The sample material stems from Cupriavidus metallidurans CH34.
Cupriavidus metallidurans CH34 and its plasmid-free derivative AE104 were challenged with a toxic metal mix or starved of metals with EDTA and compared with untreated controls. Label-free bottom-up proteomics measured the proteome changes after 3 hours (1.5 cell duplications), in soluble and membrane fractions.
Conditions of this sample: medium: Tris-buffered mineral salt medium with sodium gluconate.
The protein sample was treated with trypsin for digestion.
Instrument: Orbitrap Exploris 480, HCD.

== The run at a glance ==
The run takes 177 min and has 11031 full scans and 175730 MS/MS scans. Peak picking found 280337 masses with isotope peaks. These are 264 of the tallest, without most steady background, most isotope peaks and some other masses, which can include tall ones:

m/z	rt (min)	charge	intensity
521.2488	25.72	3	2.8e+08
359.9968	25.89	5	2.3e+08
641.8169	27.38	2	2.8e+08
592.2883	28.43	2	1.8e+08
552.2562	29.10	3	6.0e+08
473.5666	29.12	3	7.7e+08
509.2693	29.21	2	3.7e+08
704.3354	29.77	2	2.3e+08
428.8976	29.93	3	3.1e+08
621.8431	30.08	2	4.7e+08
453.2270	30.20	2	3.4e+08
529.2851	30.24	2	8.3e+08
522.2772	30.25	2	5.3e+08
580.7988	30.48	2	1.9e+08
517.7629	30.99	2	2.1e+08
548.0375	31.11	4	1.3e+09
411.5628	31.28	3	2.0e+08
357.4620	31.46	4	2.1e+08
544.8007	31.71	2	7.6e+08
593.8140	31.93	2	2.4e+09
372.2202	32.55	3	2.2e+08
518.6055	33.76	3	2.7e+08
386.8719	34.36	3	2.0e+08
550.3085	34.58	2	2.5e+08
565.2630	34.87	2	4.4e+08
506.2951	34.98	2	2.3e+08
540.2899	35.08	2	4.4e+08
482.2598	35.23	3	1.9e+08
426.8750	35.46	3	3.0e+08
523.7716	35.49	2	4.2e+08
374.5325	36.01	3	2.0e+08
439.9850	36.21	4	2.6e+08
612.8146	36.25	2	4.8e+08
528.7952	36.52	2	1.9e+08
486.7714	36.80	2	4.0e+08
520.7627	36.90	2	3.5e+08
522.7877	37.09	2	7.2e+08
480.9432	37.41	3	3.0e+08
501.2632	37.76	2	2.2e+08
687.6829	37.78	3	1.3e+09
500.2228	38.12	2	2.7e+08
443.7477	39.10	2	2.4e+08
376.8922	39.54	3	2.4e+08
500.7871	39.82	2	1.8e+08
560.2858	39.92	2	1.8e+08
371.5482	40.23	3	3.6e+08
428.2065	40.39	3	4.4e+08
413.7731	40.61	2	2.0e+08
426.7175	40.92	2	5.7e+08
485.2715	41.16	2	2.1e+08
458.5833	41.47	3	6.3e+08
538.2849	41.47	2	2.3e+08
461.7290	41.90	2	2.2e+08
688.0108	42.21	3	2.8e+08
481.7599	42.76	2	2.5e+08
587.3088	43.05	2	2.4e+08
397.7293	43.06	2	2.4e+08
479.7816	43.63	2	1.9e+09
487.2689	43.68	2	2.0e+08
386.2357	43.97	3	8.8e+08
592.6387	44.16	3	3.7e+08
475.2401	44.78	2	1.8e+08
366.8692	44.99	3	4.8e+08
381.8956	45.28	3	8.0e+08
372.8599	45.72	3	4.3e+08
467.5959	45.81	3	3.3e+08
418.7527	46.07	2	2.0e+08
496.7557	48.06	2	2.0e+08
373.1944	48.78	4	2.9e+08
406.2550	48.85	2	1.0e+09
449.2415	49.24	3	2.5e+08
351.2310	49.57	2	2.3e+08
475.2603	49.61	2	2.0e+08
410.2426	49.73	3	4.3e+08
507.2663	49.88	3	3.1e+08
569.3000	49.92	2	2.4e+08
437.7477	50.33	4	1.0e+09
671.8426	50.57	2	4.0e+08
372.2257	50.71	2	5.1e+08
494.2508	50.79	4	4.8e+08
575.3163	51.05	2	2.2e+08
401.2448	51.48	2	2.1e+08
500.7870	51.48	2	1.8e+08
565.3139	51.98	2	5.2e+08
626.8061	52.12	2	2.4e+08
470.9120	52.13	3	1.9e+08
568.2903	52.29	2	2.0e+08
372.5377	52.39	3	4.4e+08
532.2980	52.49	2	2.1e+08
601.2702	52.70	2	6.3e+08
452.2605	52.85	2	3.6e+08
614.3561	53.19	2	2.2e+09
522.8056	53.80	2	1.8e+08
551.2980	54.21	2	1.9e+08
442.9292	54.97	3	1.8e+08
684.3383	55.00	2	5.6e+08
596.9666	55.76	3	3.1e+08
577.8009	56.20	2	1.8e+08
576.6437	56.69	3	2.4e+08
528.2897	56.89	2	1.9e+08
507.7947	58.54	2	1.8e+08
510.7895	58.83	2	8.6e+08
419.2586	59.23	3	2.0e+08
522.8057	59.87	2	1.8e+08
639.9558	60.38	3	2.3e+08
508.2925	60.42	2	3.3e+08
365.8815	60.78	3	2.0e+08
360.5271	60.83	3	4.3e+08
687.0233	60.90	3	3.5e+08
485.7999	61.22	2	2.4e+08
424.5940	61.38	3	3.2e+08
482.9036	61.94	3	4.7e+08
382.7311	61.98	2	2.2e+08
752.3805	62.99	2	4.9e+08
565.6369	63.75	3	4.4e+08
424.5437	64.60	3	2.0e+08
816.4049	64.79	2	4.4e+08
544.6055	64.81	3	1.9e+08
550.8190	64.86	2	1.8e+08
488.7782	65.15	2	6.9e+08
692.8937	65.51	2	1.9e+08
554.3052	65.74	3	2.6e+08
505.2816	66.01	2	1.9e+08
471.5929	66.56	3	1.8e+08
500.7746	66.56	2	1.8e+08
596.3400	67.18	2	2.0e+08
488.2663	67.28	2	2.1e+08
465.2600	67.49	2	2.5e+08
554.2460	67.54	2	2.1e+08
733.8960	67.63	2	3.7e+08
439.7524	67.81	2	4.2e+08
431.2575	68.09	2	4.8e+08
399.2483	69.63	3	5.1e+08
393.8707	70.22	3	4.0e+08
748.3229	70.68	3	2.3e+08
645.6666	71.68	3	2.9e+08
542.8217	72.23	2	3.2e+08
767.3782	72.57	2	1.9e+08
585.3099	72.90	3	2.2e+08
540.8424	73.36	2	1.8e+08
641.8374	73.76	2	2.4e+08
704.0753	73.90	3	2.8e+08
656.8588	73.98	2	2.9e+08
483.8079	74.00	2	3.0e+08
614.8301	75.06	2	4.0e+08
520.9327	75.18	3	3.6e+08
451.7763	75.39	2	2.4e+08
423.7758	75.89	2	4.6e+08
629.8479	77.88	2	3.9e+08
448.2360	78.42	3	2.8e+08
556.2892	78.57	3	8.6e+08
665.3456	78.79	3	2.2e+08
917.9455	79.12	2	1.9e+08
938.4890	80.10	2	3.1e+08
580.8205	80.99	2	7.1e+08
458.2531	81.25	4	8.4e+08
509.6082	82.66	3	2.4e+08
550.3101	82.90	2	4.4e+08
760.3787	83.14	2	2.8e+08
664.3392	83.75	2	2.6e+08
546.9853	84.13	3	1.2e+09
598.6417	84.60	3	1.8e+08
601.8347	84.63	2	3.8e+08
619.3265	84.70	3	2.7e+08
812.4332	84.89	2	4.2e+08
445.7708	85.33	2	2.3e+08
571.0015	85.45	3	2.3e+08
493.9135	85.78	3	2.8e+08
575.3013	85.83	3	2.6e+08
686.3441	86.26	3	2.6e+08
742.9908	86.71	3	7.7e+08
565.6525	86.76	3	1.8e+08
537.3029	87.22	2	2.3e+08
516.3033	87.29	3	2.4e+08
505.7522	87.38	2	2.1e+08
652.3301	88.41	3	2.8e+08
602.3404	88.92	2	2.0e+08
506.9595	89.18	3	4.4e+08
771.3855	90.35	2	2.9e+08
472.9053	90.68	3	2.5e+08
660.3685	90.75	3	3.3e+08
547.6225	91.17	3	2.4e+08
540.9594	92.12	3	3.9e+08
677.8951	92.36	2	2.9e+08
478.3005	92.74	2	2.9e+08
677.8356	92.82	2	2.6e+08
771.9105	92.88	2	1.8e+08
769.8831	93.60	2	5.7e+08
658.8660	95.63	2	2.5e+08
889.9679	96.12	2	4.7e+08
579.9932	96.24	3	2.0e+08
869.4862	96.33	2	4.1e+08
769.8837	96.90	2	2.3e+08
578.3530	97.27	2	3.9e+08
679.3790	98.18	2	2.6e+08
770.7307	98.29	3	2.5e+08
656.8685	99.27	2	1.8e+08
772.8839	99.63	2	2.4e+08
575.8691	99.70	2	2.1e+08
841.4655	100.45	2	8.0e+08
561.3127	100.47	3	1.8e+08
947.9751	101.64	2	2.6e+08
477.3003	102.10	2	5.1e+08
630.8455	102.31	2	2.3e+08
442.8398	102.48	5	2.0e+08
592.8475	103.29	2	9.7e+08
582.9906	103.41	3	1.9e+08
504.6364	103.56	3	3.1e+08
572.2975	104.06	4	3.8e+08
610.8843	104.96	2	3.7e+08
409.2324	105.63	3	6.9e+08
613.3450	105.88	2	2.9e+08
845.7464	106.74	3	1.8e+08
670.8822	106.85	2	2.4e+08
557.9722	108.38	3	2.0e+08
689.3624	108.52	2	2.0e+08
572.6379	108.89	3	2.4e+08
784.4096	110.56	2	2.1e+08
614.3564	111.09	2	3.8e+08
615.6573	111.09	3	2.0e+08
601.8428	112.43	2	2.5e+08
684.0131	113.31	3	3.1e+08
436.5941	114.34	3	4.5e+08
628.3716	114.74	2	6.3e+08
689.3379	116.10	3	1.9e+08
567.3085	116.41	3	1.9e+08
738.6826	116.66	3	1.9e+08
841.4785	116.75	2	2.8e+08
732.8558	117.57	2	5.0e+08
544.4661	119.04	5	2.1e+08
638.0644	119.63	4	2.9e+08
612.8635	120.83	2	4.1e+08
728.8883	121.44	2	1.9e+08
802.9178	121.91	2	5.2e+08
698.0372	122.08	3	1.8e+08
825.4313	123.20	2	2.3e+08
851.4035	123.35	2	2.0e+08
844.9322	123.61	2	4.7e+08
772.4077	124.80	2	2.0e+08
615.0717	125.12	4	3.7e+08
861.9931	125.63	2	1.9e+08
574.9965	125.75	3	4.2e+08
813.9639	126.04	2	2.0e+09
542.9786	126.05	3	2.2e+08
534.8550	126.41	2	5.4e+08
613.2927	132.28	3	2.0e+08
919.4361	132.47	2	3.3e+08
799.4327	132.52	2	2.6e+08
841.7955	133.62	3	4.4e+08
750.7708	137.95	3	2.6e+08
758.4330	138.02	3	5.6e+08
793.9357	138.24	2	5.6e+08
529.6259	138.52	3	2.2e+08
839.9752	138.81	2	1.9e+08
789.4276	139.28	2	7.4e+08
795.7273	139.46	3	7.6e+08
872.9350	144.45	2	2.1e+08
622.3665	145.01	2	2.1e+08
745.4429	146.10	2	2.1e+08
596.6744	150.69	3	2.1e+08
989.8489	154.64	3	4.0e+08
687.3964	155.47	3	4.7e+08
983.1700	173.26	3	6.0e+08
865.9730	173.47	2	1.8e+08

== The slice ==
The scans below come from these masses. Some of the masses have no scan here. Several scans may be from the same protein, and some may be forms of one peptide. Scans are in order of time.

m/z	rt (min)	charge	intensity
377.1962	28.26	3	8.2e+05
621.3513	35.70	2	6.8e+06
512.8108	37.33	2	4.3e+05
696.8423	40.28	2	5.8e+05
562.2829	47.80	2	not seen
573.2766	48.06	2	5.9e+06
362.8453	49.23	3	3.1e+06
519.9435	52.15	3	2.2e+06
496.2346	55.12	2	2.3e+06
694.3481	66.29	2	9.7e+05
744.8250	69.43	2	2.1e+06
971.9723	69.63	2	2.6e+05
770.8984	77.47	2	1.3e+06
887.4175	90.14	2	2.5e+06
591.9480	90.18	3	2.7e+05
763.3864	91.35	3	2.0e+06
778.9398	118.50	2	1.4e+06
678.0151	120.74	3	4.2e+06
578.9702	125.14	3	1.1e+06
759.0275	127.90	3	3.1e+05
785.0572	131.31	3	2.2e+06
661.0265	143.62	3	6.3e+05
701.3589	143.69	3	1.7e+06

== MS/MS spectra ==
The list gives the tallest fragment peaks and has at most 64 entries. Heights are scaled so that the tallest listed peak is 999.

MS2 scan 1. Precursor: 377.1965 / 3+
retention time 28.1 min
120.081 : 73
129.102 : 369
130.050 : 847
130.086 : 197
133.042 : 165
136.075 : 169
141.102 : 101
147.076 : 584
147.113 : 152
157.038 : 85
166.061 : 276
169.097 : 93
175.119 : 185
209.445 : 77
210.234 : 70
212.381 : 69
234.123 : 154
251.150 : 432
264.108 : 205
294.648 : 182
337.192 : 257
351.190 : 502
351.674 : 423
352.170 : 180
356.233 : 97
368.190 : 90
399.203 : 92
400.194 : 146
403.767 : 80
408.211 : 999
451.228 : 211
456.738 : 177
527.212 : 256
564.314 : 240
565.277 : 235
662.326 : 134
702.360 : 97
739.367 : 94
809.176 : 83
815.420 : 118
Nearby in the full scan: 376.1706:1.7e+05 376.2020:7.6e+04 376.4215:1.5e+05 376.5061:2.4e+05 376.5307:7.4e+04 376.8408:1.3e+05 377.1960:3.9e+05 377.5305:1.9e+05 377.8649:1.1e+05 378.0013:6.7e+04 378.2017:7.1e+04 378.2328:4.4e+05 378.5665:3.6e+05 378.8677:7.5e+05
Fragment ions: 408.211 -> b7^2+, 130.050 -> y1-17, 147.076 -> y1, 351.190 -> b6^2+, 251.150 -> b2, 564.314 -> b5, 451.228 -> b4, 456.738 -> b8^2+, 662.326 -> y6-17, 815.420 -> b7, 141.102 -> PA-28 internal, 169.097 -> PA internal, 399.203 -> b7-18^2+
Call: IHAEIHNPAQ
Match probability: 99%
Competing matches: none
Source protein: Protein tas (tas, Q1LP28)

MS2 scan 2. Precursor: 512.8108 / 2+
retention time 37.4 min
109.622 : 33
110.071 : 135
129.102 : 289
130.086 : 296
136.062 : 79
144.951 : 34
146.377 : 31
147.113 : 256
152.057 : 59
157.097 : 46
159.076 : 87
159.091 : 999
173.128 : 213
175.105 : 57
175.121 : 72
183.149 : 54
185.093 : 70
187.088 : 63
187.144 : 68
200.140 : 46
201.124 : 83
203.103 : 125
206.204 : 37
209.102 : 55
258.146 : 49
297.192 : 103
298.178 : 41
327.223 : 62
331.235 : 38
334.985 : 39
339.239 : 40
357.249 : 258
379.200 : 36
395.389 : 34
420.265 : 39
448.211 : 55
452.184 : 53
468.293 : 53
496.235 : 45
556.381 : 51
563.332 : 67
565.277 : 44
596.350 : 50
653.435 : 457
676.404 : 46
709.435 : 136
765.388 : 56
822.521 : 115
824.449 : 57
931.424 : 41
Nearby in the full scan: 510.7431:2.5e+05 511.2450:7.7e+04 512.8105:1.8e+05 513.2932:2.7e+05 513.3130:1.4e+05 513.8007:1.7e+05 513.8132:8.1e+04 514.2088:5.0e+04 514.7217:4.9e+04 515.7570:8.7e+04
Fragment ions: 130.086 -> y1-17, 129.102 -> y1-18, 147.113 -> y1, 709.435 -> y6, 110.071 -> immonium H, 203.103 -> b2, 822.521 -> y7, 185.093 -> b2-18, 175.105 -> a2, 468.293 -> y4, 596.350 -> y5, 298.178 -> b3-18, 331.235 -> y3
Call: TTILQHAIK
Match probability: 99%
Competing matches: none
Source protein: Transcriptional regulator, TetR family (Rmet_3783, Q1LGS3)

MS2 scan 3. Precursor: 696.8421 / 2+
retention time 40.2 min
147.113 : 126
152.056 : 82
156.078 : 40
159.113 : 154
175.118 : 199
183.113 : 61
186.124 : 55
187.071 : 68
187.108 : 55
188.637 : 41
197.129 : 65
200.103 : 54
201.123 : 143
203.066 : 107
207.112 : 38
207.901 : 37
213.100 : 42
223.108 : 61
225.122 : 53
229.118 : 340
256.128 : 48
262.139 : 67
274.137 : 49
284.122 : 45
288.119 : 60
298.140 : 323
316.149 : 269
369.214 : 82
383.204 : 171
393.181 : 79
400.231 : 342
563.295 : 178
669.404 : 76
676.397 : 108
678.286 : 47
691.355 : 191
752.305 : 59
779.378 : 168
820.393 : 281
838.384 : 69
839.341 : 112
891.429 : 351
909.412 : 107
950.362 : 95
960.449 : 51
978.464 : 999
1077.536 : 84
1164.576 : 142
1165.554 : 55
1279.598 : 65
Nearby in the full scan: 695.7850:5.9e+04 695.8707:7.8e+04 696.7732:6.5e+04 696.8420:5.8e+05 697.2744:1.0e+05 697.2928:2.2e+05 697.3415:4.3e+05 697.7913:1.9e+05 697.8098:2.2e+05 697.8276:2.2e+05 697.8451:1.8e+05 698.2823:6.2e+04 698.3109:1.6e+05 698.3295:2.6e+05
Fragment ions: 978.464 -> y9, 891.429 -> y8, 400.231 -> y4, 229.118 -> b2, 298.140 -> b3-18, 820.393 -> y7, 316.149 -> b3, 175.118 -> y1, 691.355 -> y6, 563.295 -> y5, 383.204 -> y4-17, 159.113 -> SV-28 internal, 201.123 -> a2, 1164.576 -> y11, 203.066 -> DS internal, 1077.536 -> y10, 1279.598 -> y12, 288.119 -> SAE internal, 187.108 -> SV internal, 960.449 -> y9-18, 274.137 -> SVS internal, 256.128 -> SVS-18 internal
Call: LDSVSAEQYPGAR
Match probability: 99%
Competing matches: none
Source protein: Transcriptional regulator, TetR family (Rmet_3783, Q1LGS3)

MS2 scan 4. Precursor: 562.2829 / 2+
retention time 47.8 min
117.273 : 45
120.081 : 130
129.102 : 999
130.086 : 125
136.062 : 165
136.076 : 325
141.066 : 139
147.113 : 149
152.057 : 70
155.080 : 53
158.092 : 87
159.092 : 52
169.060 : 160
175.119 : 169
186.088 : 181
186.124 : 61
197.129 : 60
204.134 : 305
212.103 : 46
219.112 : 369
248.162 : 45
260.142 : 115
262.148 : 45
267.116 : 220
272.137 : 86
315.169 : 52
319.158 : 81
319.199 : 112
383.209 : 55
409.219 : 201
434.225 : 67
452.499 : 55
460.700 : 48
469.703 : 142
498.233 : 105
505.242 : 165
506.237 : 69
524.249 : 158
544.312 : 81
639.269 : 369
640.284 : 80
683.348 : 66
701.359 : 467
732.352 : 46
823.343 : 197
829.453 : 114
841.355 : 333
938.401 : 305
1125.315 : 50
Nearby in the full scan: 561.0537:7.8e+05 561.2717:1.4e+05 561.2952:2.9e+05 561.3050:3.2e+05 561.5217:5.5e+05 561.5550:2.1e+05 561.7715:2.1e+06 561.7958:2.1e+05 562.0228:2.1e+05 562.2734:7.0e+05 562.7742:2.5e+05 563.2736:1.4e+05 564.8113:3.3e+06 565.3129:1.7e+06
Fragment ions: no assignments
Call: no reliable match

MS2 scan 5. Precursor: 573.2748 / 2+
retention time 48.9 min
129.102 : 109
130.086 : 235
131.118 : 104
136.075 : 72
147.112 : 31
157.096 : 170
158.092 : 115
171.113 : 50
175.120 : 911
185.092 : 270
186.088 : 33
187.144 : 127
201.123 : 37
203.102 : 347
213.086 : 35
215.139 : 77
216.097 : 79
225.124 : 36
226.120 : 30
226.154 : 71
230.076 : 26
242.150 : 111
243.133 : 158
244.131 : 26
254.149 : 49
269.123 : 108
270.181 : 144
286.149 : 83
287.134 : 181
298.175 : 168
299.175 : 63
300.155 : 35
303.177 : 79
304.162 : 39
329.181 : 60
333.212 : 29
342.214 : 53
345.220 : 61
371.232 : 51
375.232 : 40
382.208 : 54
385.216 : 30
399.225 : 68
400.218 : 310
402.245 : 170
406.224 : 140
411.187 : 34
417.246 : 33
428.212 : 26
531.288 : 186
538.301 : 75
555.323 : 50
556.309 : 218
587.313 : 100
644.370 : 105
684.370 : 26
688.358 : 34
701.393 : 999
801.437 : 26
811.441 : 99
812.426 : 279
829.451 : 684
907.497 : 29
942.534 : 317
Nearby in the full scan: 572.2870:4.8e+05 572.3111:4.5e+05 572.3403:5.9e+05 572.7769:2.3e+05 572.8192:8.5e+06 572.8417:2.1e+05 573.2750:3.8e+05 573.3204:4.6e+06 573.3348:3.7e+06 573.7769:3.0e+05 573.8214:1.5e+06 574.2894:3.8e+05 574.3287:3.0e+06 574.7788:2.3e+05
Fragment ions: 175.120 -> y1, 158.092 -> y1-17, 587.313 -> y5, 375.232 -> y3, 688.358 -> y6, 230.076 -> b3, 801.437 -> y7
Call: N(deam)GGDLTPDSIR
Match probability: 70%
Competing matches: AEDEGVAVAER, probability 5%; another sequence or form, probability 25%
More than one peptide fits the precursor and some of the fragments.
Source protein: Protein tas (tas, Q1LP28), if the peptide is right

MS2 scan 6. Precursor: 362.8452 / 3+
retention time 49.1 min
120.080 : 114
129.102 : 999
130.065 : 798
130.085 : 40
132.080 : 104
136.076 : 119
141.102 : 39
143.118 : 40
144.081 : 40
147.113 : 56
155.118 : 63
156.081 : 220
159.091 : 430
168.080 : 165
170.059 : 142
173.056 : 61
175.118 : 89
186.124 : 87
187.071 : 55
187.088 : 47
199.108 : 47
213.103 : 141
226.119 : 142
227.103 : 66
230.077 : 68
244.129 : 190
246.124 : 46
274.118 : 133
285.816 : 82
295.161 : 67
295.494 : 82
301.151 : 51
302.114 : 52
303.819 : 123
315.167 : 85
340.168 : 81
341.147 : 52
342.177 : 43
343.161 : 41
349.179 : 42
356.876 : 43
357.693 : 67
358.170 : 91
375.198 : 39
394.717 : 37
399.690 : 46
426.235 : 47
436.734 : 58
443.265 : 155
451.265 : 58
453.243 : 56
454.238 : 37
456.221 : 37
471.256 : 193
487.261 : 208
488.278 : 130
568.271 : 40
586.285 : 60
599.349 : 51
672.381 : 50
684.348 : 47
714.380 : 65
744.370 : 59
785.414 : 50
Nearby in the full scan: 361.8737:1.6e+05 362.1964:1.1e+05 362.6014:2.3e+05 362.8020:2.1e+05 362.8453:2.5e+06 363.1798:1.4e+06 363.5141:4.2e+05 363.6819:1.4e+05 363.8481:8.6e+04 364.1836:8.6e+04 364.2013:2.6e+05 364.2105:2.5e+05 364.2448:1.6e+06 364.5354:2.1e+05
Fragment ions: 471.256 -> b5, 244.129 -> b3, 443.265 -> a5, 226.119 -> b3-18, 136.076 -> immonium Y, 175.118 -> y1, 586.285 -> b6, 453.243 -> b5-18, 568.271 -> b6-18, 454.238 -> b5-17
Call: SGVLNDYYR
Match probability: 40%
Competing matches: another sequence or form, probability 60%
Source protein: Transcriptional regulator, TetR family (Rmet_3783, Q1LGS3), if the peptide is right

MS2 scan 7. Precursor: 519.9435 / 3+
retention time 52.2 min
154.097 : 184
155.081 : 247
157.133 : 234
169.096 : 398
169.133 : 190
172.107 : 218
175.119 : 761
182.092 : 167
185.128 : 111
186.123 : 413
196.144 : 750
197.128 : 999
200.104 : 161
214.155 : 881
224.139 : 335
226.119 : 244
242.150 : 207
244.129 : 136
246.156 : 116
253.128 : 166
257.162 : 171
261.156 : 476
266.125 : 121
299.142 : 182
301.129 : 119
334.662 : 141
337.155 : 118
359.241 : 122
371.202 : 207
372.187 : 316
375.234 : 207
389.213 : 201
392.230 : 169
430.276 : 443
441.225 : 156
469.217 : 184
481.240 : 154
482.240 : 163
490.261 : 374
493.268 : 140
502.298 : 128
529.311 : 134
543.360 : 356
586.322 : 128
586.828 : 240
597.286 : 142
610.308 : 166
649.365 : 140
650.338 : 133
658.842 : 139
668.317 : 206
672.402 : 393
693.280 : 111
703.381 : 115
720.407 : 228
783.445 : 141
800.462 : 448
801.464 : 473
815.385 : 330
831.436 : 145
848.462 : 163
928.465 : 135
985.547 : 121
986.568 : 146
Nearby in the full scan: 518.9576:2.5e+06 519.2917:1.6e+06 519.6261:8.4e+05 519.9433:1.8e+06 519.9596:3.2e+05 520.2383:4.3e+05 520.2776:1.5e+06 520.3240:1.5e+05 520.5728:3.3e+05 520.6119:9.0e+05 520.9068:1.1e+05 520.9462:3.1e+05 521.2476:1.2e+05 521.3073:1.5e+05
Fragment ions: 214.155 -> a2, 261.156 -> y2, 224.139 -> b2-18, 372.187 -> y3-17, 720.407 -> y6, 371.202 -> y3-18, 242.150 -> b2, 668.317 -> PAYHQA internal, 389.213 -> y3, 469.217 -> PAYH internal, 392.230 -> b4-18, 610.308 -> y10^2+, 848.462 -> y7, 831.436 -> y7-17, 493.268 -> y8^2+, 649.365 -> y5, 658.842 -> y11^2+, 244.129 -> y2-17, 502.298 -> y4, 703.381 -> y6-17
Call: QLPAYHQAFIQNK
Match probability: 99%
Competing matches: none
Source protein: Transcriptional regulator, TetR family (Rmet_3783, Q1LGS3)
Likely co-fragmented peptide: QAAIDAGKQEIALAR (3+, m/z 518.96): 175.119 -> y1, 200.104 -> b2, 246.156 -> y2, 359.241 -> y3, 430.276 -> y4, 543.360 -> y5, 672.402 -> y6, 800.462 -> y7

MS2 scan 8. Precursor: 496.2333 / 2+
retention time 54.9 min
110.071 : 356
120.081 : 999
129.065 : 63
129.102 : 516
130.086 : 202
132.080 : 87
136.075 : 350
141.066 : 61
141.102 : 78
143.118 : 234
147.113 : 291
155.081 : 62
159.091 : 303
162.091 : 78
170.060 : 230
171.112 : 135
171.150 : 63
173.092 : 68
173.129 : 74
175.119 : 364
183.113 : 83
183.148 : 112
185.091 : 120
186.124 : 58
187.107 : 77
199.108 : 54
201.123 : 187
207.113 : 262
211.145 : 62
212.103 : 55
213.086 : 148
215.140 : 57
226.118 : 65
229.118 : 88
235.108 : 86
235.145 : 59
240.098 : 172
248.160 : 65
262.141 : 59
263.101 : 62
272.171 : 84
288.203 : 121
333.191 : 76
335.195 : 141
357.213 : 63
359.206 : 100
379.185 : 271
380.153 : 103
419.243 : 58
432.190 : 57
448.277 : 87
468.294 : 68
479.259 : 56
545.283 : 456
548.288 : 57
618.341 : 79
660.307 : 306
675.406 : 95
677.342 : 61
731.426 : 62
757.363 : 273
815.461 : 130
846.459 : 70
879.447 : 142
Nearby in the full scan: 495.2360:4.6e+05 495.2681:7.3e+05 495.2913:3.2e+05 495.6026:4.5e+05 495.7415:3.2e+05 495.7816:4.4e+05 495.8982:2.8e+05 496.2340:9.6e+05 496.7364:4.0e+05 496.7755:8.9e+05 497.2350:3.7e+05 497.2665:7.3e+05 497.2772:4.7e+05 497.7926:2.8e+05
Fragment ions: 120.081 -> immonium F, 545.283 -> y4, 175.119 -> y1, 660.307 -> y5, 159.091 -> immonium W, 757.363 -> y6, 379.185 -> y6^2+, 207.113 -> a2, 359.206 -> y3, 235.108 -> b2, 272.171 -> y2
Call: FSPDWSPR
Match probability: 90%
Competing matches: none
Source protein: Protein tas (tas, Q1LP28)
Likely co-fragmented peptide: LGM(ox)NIISTK (2+, m/z 496.78): 147.113 -> y1, 171.112 -> b2, 248.160 -> y2, 335.195 -> y3, 432.190 -> b4, 448.277 -> y4, 675.406 -> y6

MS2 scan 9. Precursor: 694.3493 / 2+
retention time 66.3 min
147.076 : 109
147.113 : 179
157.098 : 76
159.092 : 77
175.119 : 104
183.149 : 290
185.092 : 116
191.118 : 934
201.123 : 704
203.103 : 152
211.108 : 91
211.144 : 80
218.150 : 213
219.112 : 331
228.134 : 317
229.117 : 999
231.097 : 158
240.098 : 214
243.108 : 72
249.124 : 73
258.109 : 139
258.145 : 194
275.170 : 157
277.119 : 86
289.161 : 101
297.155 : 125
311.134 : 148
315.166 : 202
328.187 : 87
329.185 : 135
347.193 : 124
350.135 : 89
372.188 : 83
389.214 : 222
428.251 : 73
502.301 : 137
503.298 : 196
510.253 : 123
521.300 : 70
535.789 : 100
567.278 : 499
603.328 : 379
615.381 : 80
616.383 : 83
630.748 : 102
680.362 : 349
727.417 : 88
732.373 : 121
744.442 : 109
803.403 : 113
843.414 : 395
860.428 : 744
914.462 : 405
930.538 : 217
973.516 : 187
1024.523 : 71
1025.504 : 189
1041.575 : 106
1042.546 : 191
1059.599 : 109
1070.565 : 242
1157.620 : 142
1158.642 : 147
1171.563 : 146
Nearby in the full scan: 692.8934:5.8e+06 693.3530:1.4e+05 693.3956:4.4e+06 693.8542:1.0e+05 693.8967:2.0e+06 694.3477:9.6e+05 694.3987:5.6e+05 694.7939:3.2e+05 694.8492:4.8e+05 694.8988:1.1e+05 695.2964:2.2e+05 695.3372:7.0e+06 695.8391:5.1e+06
Fragment ions: 860.428 -> y8, 567.278 -> b6-18, 843.414 -> y8-17, 603.328 -> y5, 1070.565 -> y10, 240.098 -> GAE-18 internal, 973.516 -> y9, 231.097 -> b2, 203.103 -> a2, 258.109 -> GAE internal, 510.253 -> b5-18, 732.373 -> y6, 803.403 -> y7, 175.119 -> y1, 535.789 -> y10^2+
Call: TESPIGAEPMLSR
Match probability: 99%
Competing matches: none
Source protein: Transcriptional regulator, TetR family (Rmet_3783, Q1LGS3)
Likely co-fragmented peptide: VEVQSVQILNQK (2+, m/z 692.89): 147.113 -> y1, 229.117 -> b2, 275.170 -> y2, 328.187 -> b3, 389.214 -> y3, 502.301 -> y4, 615.381 -> y5

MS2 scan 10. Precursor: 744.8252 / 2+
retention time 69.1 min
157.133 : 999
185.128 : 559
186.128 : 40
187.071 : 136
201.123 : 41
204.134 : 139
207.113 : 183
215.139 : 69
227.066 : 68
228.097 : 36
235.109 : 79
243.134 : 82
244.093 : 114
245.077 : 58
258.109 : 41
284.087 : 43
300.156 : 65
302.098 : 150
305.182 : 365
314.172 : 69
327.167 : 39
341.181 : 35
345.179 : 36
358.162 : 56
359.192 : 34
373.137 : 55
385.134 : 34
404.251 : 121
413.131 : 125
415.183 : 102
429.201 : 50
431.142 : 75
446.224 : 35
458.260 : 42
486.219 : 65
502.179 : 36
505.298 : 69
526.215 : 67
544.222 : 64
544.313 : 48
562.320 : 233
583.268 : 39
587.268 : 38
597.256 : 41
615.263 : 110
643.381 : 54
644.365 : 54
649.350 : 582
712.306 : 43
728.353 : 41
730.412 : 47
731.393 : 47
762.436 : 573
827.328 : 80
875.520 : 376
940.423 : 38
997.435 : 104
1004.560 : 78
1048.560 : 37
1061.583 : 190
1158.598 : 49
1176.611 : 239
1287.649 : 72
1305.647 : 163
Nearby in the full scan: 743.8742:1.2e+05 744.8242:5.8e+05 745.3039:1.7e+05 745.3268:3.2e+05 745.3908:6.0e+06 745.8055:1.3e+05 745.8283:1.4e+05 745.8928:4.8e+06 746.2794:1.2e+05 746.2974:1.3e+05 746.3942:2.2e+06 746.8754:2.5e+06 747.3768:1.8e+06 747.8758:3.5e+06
Fragment ions: 207.113 -> a2, 997.435 -> y8, 827.328 -> y6, 235.109 -> b2, 712.306 -> y5, 583.268 -> y4, 940.423 -> y7
Call: SFEQGLDETC(cam)FR
Match probability: 90%
Competing matches: none
Source protein: Protein tas (tas, Q1LP28)
Likely co-fragmented peptide: ALEDGEIISGTVTGK (2+, m/z 745.39): 185.128 -> b2, 204.134 -> y2, 305.182 -> y3, 314.172 -> b3, 404.251 -> y4, 429.201 -> b4, 486.219 -> b5, 505.298 -> y5, 562.320 -> y6, 615.263 -> b6, 649.350 -> y7, 762.436 -> y8, 875.520 -> y9, 1004.560 -> y10, 1061.583 -> y11, 1176.611 -> y12, 1305.647 -> y13

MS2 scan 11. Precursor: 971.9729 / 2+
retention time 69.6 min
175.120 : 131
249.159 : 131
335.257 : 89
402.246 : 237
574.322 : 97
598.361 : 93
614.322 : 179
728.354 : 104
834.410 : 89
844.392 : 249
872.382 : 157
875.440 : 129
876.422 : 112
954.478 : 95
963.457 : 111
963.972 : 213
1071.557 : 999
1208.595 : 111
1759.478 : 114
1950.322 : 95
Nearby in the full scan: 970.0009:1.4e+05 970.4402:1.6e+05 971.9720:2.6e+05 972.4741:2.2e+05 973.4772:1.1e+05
Fragment ions: 1071.557 -> y10, 844.392 -> a8, 402.246 -> y4, 614.322 -> y6, 872.382 -> b8, 175.120 -> y1, 249.159 -> a2, 875.440 -> y8, 963.457 -> p-17^2+, 1208.595 -> y11
Call: YLTGDANHPVFNPDAVGR
Match probability: 90%
Competing matches: none
Source protein: Protein tas (tas, Q1LP28)

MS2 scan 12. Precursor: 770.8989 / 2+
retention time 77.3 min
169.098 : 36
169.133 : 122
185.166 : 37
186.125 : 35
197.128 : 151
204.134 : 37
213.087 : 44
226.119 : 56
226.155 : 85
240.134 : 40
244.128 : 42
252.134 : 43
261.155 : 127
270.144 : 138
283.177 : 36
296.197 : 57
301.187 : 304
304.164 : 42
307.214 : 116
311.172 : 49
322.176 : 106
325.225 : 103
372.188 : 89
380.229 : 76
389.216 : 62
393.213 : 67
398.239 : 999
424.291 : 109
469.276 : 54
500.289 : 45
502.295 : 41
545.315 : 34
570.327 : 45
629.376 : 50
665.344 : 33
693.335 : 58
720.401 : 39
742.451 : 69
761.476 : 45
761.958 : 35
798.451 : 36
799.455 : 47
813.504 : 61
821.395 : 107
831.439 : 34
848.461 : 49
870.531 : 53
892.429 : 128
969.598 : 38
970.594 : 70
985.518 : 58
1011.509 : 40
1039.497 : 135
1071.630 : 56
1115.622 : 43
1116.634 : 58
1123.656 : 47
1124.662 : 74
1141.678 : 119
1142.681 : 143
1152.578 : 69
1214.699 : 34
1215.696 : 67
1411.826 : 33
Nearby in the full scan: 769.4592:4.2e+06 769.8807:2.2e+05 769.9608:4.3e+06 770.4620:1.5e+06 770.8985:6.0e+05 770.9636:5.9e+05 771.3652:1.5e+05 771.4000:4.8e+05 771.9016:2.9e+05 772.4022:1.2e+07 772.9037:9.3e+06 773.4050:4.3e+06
Compared with scan 7, this peptide measures about 17.03 Da lighter. The peaks in common include scan 7's y2, y3, y4, y6 and y7.
Fragment ions: 197.128 -> a2, 1039.497 -> b9, 892.429 -> b8, 261.155 -> y2, 821.395 -> b7, 322.176 -> b3, 372.188 -> y3-17, 1152.578 -> b10, 393.213 -> b4, 389.216 -> y3, 693.335 -> b6, 985.518 -> y8, 848.461 -> y7, 244.128 -> y2-17, 304.164 -> b3-18, 502.295 -> y4, 1011.509 -> a9, 720.401 -> y6, 831.439 -> y7-17
Call: (pyro)-QLPAYHQAFIQNK
Match probability: 99%
Competing matches: none
Source protein: Transcriptional regulator, TetR family (Rmet_3783, Q1LGS3)
Likely co-fragmented peptide: KPVVGFIAGVTAPPGK (2+, m/z 769.46): 204.134 -> y2, 226.155 -> b2, 301.187 -> y3, 325.225 -> b3, 398.239 -> y4, 424.291 -> b4, 469.276 -> y5, 570.327 -> y6

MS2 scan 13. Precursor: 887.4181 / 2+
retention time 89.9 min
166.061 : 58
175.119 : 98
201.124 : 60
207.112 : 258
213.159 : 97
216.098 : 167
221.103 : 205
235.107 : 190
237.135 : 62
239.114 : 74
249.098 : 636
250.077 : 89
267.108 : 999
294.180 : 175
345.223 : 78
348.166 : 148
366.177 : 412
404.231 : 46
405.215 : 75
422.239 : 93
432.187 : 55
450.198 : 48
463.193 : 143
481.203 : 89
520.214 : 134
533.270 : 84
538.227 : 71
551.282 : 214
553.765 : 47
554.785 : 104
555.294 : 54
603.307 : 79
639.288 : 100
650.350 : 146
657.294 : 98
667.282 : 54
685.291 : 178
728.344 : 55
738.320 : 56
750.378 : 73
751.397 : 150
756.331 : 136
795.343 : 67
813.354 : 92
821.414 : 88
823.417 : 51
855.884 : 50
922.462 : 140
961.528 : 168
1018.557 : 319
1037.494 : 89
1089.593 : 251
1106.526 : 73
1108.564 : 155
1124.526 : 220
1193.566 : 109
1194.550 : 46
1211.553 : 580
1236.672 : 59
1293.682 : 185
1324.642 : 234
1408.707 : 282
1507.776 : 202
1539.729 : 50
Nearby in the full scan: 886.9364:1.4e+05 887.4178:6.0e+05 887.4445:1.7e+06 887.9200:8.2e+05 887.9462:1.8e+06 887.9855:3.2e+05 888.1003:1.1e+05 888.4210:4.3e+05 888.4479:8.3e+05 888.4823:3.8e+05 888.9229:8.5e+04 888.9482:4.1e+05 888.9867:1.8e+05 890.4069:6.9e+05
Fragment ions: 1211.553 -> y11, 207.112 -> a2, 1324.642 -> y12, 1124.526 -> y10, 235.107 -> b2, 922.462 -> y8, 175.119 -> y1, 1037.494 -> y9, 821.414 -> y7, 603.307 -> y5, 345.223 -> y3, 750.378 -> y6, 432.187 -> b4-18, 1539.729 -> y14, 450.198 -> b4
Call: SFSQLSSDTAFEEGLR
Match probability: 99%
Competing matches: none
Source protein: Transcriptional regulator, TetR family (Rmet_3783, Q1LGS3)
Likely co-fragmented peptide: EHVDGFAGPLTVEQFK (2+, m/z 887.44): 267.108 -> b2, 294.180 -> y2, 366.177 -> b3, 422.239 -> y3, 481.203 -> b4, 538.227 -> b5, 551.282 -> y4, 650.350 -> y5, 685.291 -> b6, 751.397 -> y6, 756.331 -> b7, 813.354 -> b8, 1018.557 -> y9, 1089.593 -> y10, 1293.682 -> y12, 1408.707 -> y13, 1507.776 -> y14

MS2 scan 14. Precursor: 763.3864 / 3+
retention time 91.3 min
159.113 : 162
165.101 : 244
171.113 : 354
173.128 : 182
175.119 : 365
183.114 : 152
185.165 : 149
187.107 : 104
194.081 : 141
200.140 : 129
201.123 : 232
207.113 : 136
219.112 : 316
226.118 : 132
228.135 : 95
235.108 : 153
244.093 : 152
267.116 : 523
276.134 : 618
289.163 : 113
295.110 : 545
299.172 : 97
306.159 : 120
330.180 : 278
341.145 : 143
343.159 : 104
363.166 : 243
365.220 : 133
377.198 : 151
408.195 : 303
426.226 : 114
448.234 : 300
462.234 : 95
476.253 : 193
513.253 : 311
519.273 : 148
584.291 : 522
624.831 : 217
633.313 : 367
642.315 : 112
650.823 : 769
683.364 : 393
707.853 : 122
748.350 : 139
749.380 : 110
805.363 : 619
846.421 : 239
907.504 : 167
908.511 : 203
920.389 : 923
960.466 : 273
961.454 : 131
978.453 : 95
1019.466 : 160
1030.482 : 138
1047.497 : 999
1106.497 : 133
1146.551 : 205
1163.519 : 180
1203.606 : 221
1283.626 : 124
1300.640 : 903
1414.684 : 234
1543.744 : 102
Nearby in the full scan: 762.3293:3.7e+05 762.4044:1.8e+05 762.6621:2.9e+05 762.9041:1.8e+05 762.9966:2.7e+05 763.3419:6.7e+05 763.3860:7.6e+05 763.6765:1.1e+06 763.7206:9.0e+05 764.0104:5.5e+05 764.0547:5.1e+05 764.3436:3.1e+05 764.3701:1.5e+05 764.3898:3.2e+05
Fragment ions: 1047.497 -> y9, 1300.640 -> y12, 650.823 -> y12^2+, 276.134 -> FQ internal, 584.291 -> y5, 683.364 -> y6, 175.119 -> y1, 171.113 -> VA internal, 513.253 -> y4, 330.180 -> b3-18, 960.466 -> y8, 363.166 -> SFQ internal, 846.421 -> y7, 1414.684 -> y13, 201.123 -> b2, 1146.551 -> y10, 476.253 -> b4, 173.128 -> a2, 159.113 -> VS-28 internal, 235.108 -> SF internal, 183.114 -> b2-18, 244.093 -> EN internal, 341.145 -> ENP internal, 1030.482 -> y9-17, 207.113 -> SF-28 internal, 200.140 -> QV-28 internal, 1283.626 -> y12-17, 707.853 -> y13^2+, 426.226 -> y3, 289.163 -> y2, 642.315 -> y12-17^2+, 187.107 -> VS internal, 343.159 -> VEN internal, 1543.744 -> y14, 299.172 -> QVA internal, 462.234 -> SFQV internal, 228.135 -> QV internal
Call: LSFQVAVENPGVSNYVASHNR
Match probability: 99%
Competing matches: none
Source protein: Transcriptional regulator, TetR family (Rmet_3783, Q1LGS3)
Likely co-fragmented peptide: YMLVDGQGNFGSVDGDNAAAMR (3+, m/z 763.34): 295.110 -> b2, 306.159 -> y2, 377.198 -> y3, 408.195 -> b3, 448.234 -> y4, 519.273 -> y5, 633.313 -> y6, 805.363 -> y8, 920.389 -> y9, 1019.466 -> y10, 1106.497 -> y11, 1163.519 -> y12

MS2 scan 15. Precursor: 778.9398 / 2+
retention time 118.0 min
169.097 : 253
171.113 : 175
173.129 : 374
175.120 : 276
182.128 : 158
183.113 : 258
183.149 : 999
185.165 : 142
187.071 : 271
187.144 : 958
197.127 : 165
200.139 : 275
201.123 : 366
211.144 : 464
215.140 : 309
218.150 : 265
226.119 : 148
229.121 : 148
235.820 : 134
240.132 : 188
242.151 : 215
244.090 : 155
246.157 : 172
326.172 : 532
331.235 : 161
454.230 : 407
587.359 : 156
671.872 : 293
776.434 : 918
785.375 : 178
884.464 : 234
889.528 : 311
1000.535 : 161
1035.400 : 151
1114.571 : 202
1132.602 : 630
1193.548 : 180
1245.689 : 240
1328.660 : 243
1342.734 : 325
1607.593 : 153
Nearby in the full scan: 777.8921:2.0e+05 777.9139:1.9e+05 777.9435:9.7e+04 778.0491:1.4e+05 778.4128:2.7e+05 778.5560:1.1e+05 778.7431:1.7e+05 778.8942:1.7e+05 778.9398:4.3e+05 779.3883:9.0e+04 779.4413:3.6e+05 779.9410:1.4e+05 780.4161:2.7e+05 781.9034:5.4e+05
Fragment ions: 183.149 -> LP-28 internal, 187.144 -> a2, 776.434 -> y7, 1132.602 -> y10, 326.172 -> PLD internal, 211.144 -> LP internal, 454.230 -> PLDQ internal, 201.123 -> y2-17, 1342.734 -> y12, 889.528 -> y8, 215.140 -> b2, 671.872 -> y12^2+, 200.139 -> y2-18, 218.150 -> y2, 1245.689 -> y11, 242.151 -> QI internal, 197.127 -> b2-18, 331.235 -> y3, 229.121 -> LD internal
Call: TLPLDQISMVQLAK
Match probability: 99%
Competing matches: none
Source protein: Transcriptional regulator, TetR family (Rmet_3783, Q1LGS3)

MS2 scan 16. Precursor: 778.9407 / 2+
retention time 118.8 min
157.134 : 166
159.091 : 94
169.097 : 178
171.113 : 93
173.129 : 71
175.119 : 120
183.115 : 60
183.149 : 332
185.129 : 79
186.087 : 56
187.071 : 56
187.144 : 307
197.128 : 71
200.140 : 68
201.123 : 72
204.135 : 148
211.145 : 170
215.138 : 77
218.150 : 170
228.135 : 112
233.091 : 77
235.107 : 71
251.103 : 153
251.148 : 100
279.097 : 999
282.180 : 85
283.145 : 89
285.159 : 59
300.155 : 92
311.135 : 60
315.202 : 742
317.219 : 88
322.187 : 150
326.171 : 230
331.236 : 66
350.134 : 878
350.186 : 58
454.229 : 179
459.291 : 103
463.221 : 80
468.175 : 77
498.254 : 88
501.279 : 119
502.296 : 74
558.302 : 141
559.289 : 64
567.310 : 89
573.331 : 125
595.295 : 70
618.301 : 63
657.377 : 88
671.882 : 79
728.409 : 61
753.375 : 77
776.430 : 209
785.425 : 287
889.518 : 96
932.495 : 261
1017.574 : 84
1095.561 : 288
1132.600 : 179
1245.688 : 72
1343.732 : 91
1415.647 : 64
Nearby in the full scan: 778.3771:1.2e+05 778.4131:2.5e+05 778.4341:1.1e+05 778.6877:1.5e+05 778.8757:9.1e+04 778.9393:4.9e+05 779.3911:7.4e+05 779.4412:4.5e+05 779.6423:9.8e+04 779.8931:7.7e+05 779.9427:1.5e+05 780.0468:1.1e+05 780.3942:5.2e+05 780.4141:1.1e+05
The same precursor as scan 15. The peaks in common include that scan's b2, y2, y3, y7, y8, y10, y11 and y12^2+.
Fragment ions: 187.144 -> a2, 776.430 -> y7, 1132.600 -> y10, 218.150 -> y2, 459.291 -> y4, 889.518 -> y8, 1017.574 -> y9, 671.882 -> y12^2+, 215.138 -> b2, 201.123 -> y2-17, 1245.688 -> y11, 197.128 -> b2-18, 200.140 -> y2-18, 331.236 -> y3, 728.409 -> y13^2+
Call: TLPLDQISMVQLAK
Match probability: 99%
Competing matches: none
Source protein: Transcriptional regulator, TetR family (Rmet_3783, Q1LGS3)

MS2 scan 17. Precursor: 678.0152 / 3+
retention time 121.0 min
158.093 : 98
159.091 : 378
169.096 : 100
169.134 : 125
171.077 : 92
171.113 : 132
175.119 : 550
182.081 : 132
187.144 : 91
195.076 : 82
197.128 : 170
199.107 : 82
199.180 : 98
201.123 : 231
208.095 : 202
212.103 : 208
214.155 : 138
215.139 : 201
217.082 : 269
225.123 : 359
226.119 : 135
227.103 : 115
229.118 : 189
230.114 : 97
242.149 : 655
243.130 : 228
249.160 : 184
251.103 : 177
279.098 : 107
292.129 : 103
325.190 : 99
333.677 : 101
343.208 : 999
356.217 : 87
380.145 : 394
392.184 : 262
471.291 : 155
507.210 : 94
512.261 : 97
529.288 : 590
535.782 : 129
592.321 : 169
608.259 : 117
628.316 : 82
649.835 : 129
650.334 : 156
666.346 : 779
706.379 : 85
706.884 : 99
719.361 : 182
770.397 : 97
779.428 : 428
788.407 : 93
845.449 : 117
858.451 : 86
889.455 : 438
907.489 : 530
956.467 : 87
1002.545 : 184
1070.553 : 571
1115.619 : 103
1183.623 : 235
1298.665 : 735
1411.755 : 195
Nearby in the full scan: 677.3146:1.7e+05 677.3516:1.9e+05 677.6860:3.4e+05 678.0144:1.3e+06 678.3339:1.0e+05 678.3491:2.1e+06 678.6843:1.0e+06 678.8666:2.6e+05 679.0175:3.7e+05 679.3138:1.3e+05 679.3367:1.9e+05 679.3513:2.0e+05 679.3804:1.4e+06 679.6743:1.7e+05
Fragment ions: 343.208 -> y3, 666.346 -> y5, 1298.665 -> y10, 242.149 -> b2, 529.288 -> y4, 1070.553 -> y8, 175.119 -> y1, 907.489 -> y7, 779.428 -> y6, 380.145 -> TDY internal, 159.091 -> immonium W, 225.123 -> b2-17, 217.082 -> TD internal, 392.184 -> DYI internal, 201.123 -> ID-28 internal, 212.103 -> QT-18 internal, 1411.755 -> y11, 229.118 -> ID internal, 251.103 -> DY-28 internal, 592.321 -> y9^2+, 650.334 -> y10^2+ isotope, 214.155 -> a2, 535.782 -> y8^2+, 649.835 -> y10^2+, 279.098 -> DY internal, 292.129 -> YQ internal, 333.677 -> y5^2+, 169.096 -> PA internal, 325.190 -> b3-18, 706.884 -> y11^2+ isotope, 158.093 -> y1-17, 230.114 -> QT internal, 512.261 -> y4-17, 507.210 -> DYID internal, 706.379 -> y11^2+
Call: LQTDYIDLYQIHWPAR
Match probability: 99%
Competing matches: none
Source protein: Protein tas (tas, Q1LP28)

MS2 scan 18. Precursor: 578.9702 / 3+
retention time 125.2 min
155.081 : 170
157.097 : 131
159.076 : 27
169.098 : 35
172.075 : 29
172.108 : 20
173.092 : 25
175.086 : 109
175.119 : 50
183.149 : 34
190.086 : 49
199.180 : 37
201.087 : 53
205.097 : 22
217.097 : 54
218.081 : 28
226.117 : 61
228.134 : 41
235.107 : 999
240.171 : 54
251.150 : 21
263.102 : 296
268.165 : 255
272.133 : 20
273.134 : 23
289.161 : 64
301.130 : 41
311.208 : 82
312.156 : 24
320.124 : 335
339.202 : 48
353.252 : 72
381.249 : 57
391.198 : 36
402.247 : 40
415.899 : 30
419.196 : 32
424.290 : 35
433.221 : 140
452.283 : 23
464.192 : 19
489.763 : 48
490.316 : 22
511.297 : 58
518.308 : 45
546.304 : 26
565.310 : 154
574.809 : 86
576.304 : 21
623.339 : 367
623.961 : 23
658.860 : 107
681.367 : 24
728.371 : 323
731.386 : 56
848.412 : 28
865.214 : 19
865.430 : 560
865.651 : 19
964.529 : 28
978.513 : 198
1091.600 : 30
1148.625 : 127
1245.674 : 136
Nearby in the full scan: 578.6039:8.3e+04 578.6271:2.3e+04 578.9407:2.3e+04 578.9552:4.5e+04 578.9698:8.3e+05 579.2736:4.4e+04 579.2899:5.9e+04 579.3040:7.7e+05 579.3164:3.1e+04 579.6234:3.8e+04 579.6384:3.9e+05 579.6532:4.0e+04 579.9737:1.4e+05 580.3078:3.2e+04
Fragment ions: 235.107 -> a2, 865.430 -> y7, 623.339 -> y11^2+, 320.124 -> b3, 728.371 -> y6, 263.102 -> b2, 268.165 -> VAP internal, 978.513 -> y8, 155.081 -> PG internal, 565.310 -> y5, 433.221 -> y7^2+, 1245.674 -> y11, 157.097 -> GV internal, 1148.625 -> y10, 658.860 -> y12^2+, 574.809 -> y10^2+, 289.161 -> y3, 226.117 -> APG internal, 381.249 -> PGLI internal, 175.119 -> y1, 489.763 -> y8^2+, 339.202 -> APGL internal, 518.308 -> PGLIH internal, 301.130 -> HY internal, 228.134 -> GVA internal, 402.247 -> y4, 391.198 -> a4, 169.098 -> AP internal, 419.196 -> b4, 1091.600 -> y9, 848.412 -> y7-17, 546.304 -> y9^2+, 681.367 -> PGLIHY internal, 273.134 -> HY-28 internal, 205.097 -> FG internal, 251.150 -> IH internal, 272.133 -> y3-17, 464.192 -> HYY internal
Call: DFGVAPGLIHYYLGGR
Match probability: 99%
Competing matches: none
Source protein: Transcriptional regulator, TetR family (Rmet_3783, Q1LGS3)

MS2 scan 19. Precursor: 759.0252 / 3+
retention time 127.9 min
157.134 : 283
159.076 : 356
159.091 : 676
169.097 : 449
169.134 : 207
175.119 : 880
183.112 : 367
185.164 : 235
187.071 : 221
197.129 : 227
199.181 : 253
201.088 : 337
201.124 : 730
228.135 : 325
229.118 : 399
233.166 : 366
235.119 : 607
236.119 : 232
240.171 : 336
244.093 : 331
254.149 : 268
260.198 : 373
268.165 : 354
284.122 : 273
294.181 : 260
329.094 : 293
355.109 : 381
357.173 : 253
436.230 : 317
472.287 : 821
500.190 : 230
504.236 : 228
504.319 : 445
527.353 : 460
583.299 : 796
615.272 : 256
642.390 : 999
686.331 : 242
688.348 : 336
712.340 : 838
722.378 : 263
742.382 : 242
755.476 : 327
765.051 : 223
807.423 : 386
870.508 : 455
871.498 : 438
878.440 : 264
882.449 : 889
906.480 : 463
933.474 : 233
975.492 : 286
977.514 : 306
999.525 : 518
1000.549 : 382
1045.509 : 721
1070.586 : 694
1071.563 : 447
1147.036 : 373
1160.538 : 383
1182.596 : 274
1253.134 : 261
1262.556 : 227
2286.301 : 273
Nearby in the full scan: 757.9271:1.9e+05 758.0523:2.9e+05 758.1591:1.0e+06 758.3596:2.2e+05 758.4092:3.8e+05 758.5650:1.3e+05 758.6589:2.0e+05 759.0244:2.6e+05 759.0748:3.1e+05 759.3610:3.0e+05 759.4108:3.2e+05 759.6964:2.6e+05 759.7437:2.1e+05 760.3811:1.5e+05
Fragment ions: 882.449 -> y7, 175.119 -> y1, 712.340 -> y5, 583.299 -> y4, 1045.509 -> y8, 1160.538 -> y9, 233.166 -> a2, 436.230 -> y3, 284.122 -> PGE internal
Call: LFQDVQPGETDYGLEFFNR
Match probability: 90%
Competing matches: none
Source protein: Transcriptional regulator, TetR family (Rmet_3783, Q1LGS3)

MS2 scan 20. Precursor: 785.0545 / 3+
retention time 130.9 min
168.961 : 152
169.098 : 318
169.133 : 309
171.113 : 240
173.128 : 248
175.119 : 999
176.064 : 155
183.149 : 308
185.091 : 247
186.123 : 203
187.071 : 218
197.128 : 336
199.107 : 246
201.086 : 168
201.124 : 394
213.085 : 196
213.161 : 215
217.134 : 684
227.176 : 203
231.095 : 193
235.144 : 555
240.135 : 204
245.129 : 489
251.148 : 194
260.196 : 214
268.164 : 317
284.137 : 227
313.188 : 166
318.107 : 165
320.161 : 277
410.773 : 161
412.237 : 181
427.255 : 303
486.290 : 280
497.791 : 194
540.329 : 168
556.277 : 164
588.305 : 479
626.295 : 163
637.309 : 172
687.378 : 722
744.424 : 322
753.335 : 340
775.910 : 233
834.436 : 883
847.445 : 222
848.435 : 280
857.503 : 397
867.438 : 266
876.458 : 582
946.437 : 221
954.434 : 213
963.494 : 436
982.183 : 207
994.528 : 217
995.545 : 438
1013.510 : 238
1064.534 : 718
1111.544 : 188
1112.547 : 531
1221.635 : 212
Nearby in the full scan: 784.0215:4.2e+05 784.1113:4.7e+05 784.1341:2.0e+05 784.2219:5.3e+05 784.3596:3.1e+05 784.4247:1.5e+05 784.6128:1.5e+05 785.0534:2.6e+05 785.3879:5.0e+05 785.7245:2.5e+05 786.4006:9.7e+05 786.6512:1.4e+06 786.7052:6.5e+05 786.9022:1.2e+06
Fragment ions: 175.119 -> y1, 834.436 -> y7, 687.378 -> y6, 1064.534 -> y9, 235.144 -> a2, 245.129 -> b2-18, 588.305 -> y5, 963.494 -> y8, 320.161 -> b3, 867.438 -> y15^2+, 313.188 -> VNV internal
Call: YVGVSNETPWGVTEFVNVAER
Match probability: 90%
Competing matches: none
Source protein: Protein tas (tas, Q1LP28)

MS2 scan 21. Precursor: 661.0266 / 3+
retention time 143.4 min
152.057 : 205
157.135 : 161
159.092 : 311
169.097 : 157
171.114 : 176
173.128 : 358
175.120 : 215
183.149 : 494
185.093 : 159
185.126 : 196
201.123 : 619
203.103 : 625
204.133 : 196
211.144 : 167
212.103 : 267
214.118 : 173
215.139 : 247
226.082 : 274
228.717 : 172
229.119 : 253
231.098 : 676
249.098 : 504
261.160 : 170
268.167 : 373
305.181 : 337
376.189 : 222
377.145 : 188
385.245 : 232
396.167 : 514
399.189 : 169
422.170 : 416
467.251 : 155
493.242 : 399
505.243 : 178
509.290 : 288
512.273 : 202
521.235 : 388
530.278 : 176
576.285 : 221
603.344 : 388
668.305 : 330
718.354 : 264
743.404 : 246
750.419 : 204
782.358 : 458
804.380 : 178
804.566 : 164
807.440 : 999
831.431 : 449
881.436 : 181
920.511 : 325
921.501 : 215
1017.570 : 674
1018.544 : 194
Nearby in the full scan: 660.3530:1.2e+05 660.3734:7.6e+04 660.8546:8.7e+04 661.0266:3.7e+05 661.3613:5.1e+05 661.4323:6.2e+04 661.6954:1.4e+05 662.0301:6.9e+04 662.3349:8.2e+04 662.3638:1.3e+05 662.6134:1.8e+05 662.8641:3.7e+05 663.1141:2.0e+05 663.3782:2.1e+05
Fragment ions: 807.440 -> y8, 231.098 -> b2, 1017.570 -> y10, 203.103 -> a2, 201.123 -> y4-17^2+, 603.344 -> y6, 268.167 -> PLG internal, 305.181 -> y3, 920.511 -> y9, 509.290 -> y10^2+, 385.245 -> SLLA internal, 750.419 -> y7, 512.273 -> b5-18, 204.133 -> y2, 530.278 -> b5, 399.189 -> b4-18
Call: TEVSLLAYSPLGFGQLTGK
Match probability: 99%
Competing matches: none
Source protein: Protein tas (tas, Q1LP28)

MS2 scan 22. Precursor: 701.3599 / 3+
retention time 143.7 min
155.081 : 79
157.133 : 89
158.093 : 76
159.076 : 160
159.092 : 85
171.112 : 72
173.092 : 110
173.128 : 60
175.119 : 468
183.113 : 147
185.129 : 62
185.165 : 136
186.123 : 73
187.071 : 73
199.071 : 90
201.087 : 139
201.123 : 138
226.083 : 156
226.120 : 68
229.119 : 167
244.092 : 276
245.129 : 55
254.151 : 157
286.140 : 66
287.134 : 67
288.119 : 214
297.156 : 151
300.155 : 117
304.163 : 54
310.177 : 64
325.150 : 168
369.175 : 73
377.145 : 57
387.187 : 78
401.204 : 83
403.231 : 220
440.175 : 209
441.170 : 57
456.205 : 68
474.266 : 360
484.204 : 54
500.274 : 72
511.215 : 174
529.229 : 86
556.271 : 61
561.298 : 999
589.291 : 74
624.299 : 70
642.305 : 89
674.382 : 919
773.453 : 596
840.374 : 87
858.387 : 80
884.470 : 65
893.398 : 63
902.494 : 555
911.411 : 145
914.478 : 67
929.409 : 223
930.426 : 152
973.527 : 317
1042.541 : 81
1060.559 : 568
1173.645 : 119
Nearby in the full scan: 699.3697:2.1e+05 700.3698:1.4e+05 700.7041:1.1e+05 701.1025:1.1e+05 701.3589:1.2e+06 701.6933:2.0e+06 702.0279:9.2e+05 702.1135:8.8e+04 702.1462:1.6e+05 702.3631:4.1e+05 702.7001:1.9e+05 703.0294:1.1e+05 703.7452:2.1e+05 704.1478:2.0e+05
Fragment ions: 561.298 -> y5, 674.382 -> y6, 773.453 -> y7, 1060.559 -> y10, 902.494 -> y8, 175.119 -> y1, 474.266 -> y4, 973.527 -> y9, 244.092 -> b2, 929.409 -> b9, 403.231 -> y3, 288.119 -> DTA internal, 440.175 -> b4-18, 511.215 -> b5-18, 325.150 -> b3-18, 229.119 -> LD internal, 159.076 -> SA internal, 226.083 -> b2-18, 183.113 -> LS-18 internal, 911.411 -> b9-18, 201.087 -> AE internal, 201.123 -> LS internal, 1173.645 -> y11, 300.155 -> DAL internal, 173.092 -> TA internal, 157.133 -> AL-28 internal, 642.305 -> b6, 840.374 -> b8-18, 529.229 -> b5, 401.204 -> ALDT internal, 1042.541 -> y10-18, 858.387 -> b8, 155.081 -> TA-18 internal, 387.187 -> SAEV internal, 158.093 -> y1-17, 187.071 -> DA internal, 171.112 -> AV internal, 624.299 -> b6-18, 287.134 -> y2-17, 286.140 -> VDA internal, 884.470 -> y8-18, 185.129 -> AL internal, 173.128 -> LS-28 internal, 304.163 -> y2
Call: ENVDALDTALSAEVLSAVER
Match probability: 99%
Competing matches: none
Source protein: Protein tas (tas, Q1LP28)

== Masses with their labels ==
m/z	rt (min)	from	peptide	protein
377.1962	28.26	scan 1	IHAEIHNPAQ	tas
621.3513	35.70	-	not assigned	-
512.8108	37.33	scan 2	TTILQHAIK	Transcriptional regulator, TetR family (Q1LGS3)
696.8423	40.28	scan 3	LDSVSAEQYPGAR	Transcriptional regulator, TetR family (Q1LGS3)
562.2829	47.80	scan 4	not assigned	-
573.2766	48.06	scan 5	N(deam)GGDLTPDSIR (uncertain)	tas, if the peptide is right
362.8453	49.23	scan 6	SGVLNDYYR (only a guess)	Transcriptional regulator, TetR family (Q1LGS3), if the peptide is right
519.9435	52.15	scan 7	QLPAYHQAFIQNK	Transcriptional regulator, TetR family (Q1LGS3)
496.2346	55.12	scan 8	FSPDWSPR	tas
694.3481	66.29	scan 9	TESPIGAEPMLSR	Transcriptional regulator, TetR family (Q1LGS3)
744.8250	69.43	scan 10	SFEQGLDETC(cam)FR	tas
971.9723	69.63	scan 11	YLTGDANHPVFNPDAVGR	tas
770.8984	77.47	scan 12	(pyro)-QLPAYHQAFIQNK	Transcriptional regulator, TetR family (Q1LGS3)
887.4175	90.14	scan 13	SFSQLSSDTAFEEGLR	Transcriptional regulator, TetR family (Q1LGS3)
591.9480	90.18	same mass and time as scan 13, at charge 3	SFSQLSSDTAFEEGLR	Transcriptional regulator, TetR family (Q1LGS3)
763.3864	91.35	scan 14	LSFQVAVENPGVSNYVASHNR	Transcriptional regulator, TetR family (Q1LGS3)
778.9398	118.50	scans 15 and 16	TLPLDQISMVQLAK	Transcriptional regulator, TetR family (Q1LGS3)
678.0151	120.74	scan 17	LQTDYIDLYQIHWPAR	tas
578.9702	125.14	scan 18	DFGVAPGLIHYYLGGR	Transcriptional regulator, TetR family (Q1LGS3)
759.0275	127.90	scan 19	LFQDVQPGETDYGLEFFNR	Transcriptional regulator, TetR family (Q1LGS3)
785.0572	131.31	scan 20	YVGVSNETPWGVTEFVNVAER	tas
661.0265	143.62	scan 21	TEVSLLAYSPLGFGQLTGK	tas
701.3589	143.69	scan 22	ENVDALDTALSAEVLSAVER	tas

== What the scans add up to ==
- Scans 1, 8, 10, 11, 17, 20, 21 and 22: 8 peptides of Protein tas (tas, Q1LP28). These scans cover residues 118-133, 172-192, 211-259, 263-270 and 323-352 of its 352 residues. Scan 5 may belong here too.
- Scans 2, 3, 7, 9, 12, 13, 14, 15, 16, 18 and 19: 9 peptides of Transcriptional regulator, TetR family (Rmet_3783, Q1LGS3). These scans cover residues 55-76, 80-109, 145-165, 168-186, 223-248 and 253-268 of its 292 residues. Scan 6 may belong here too.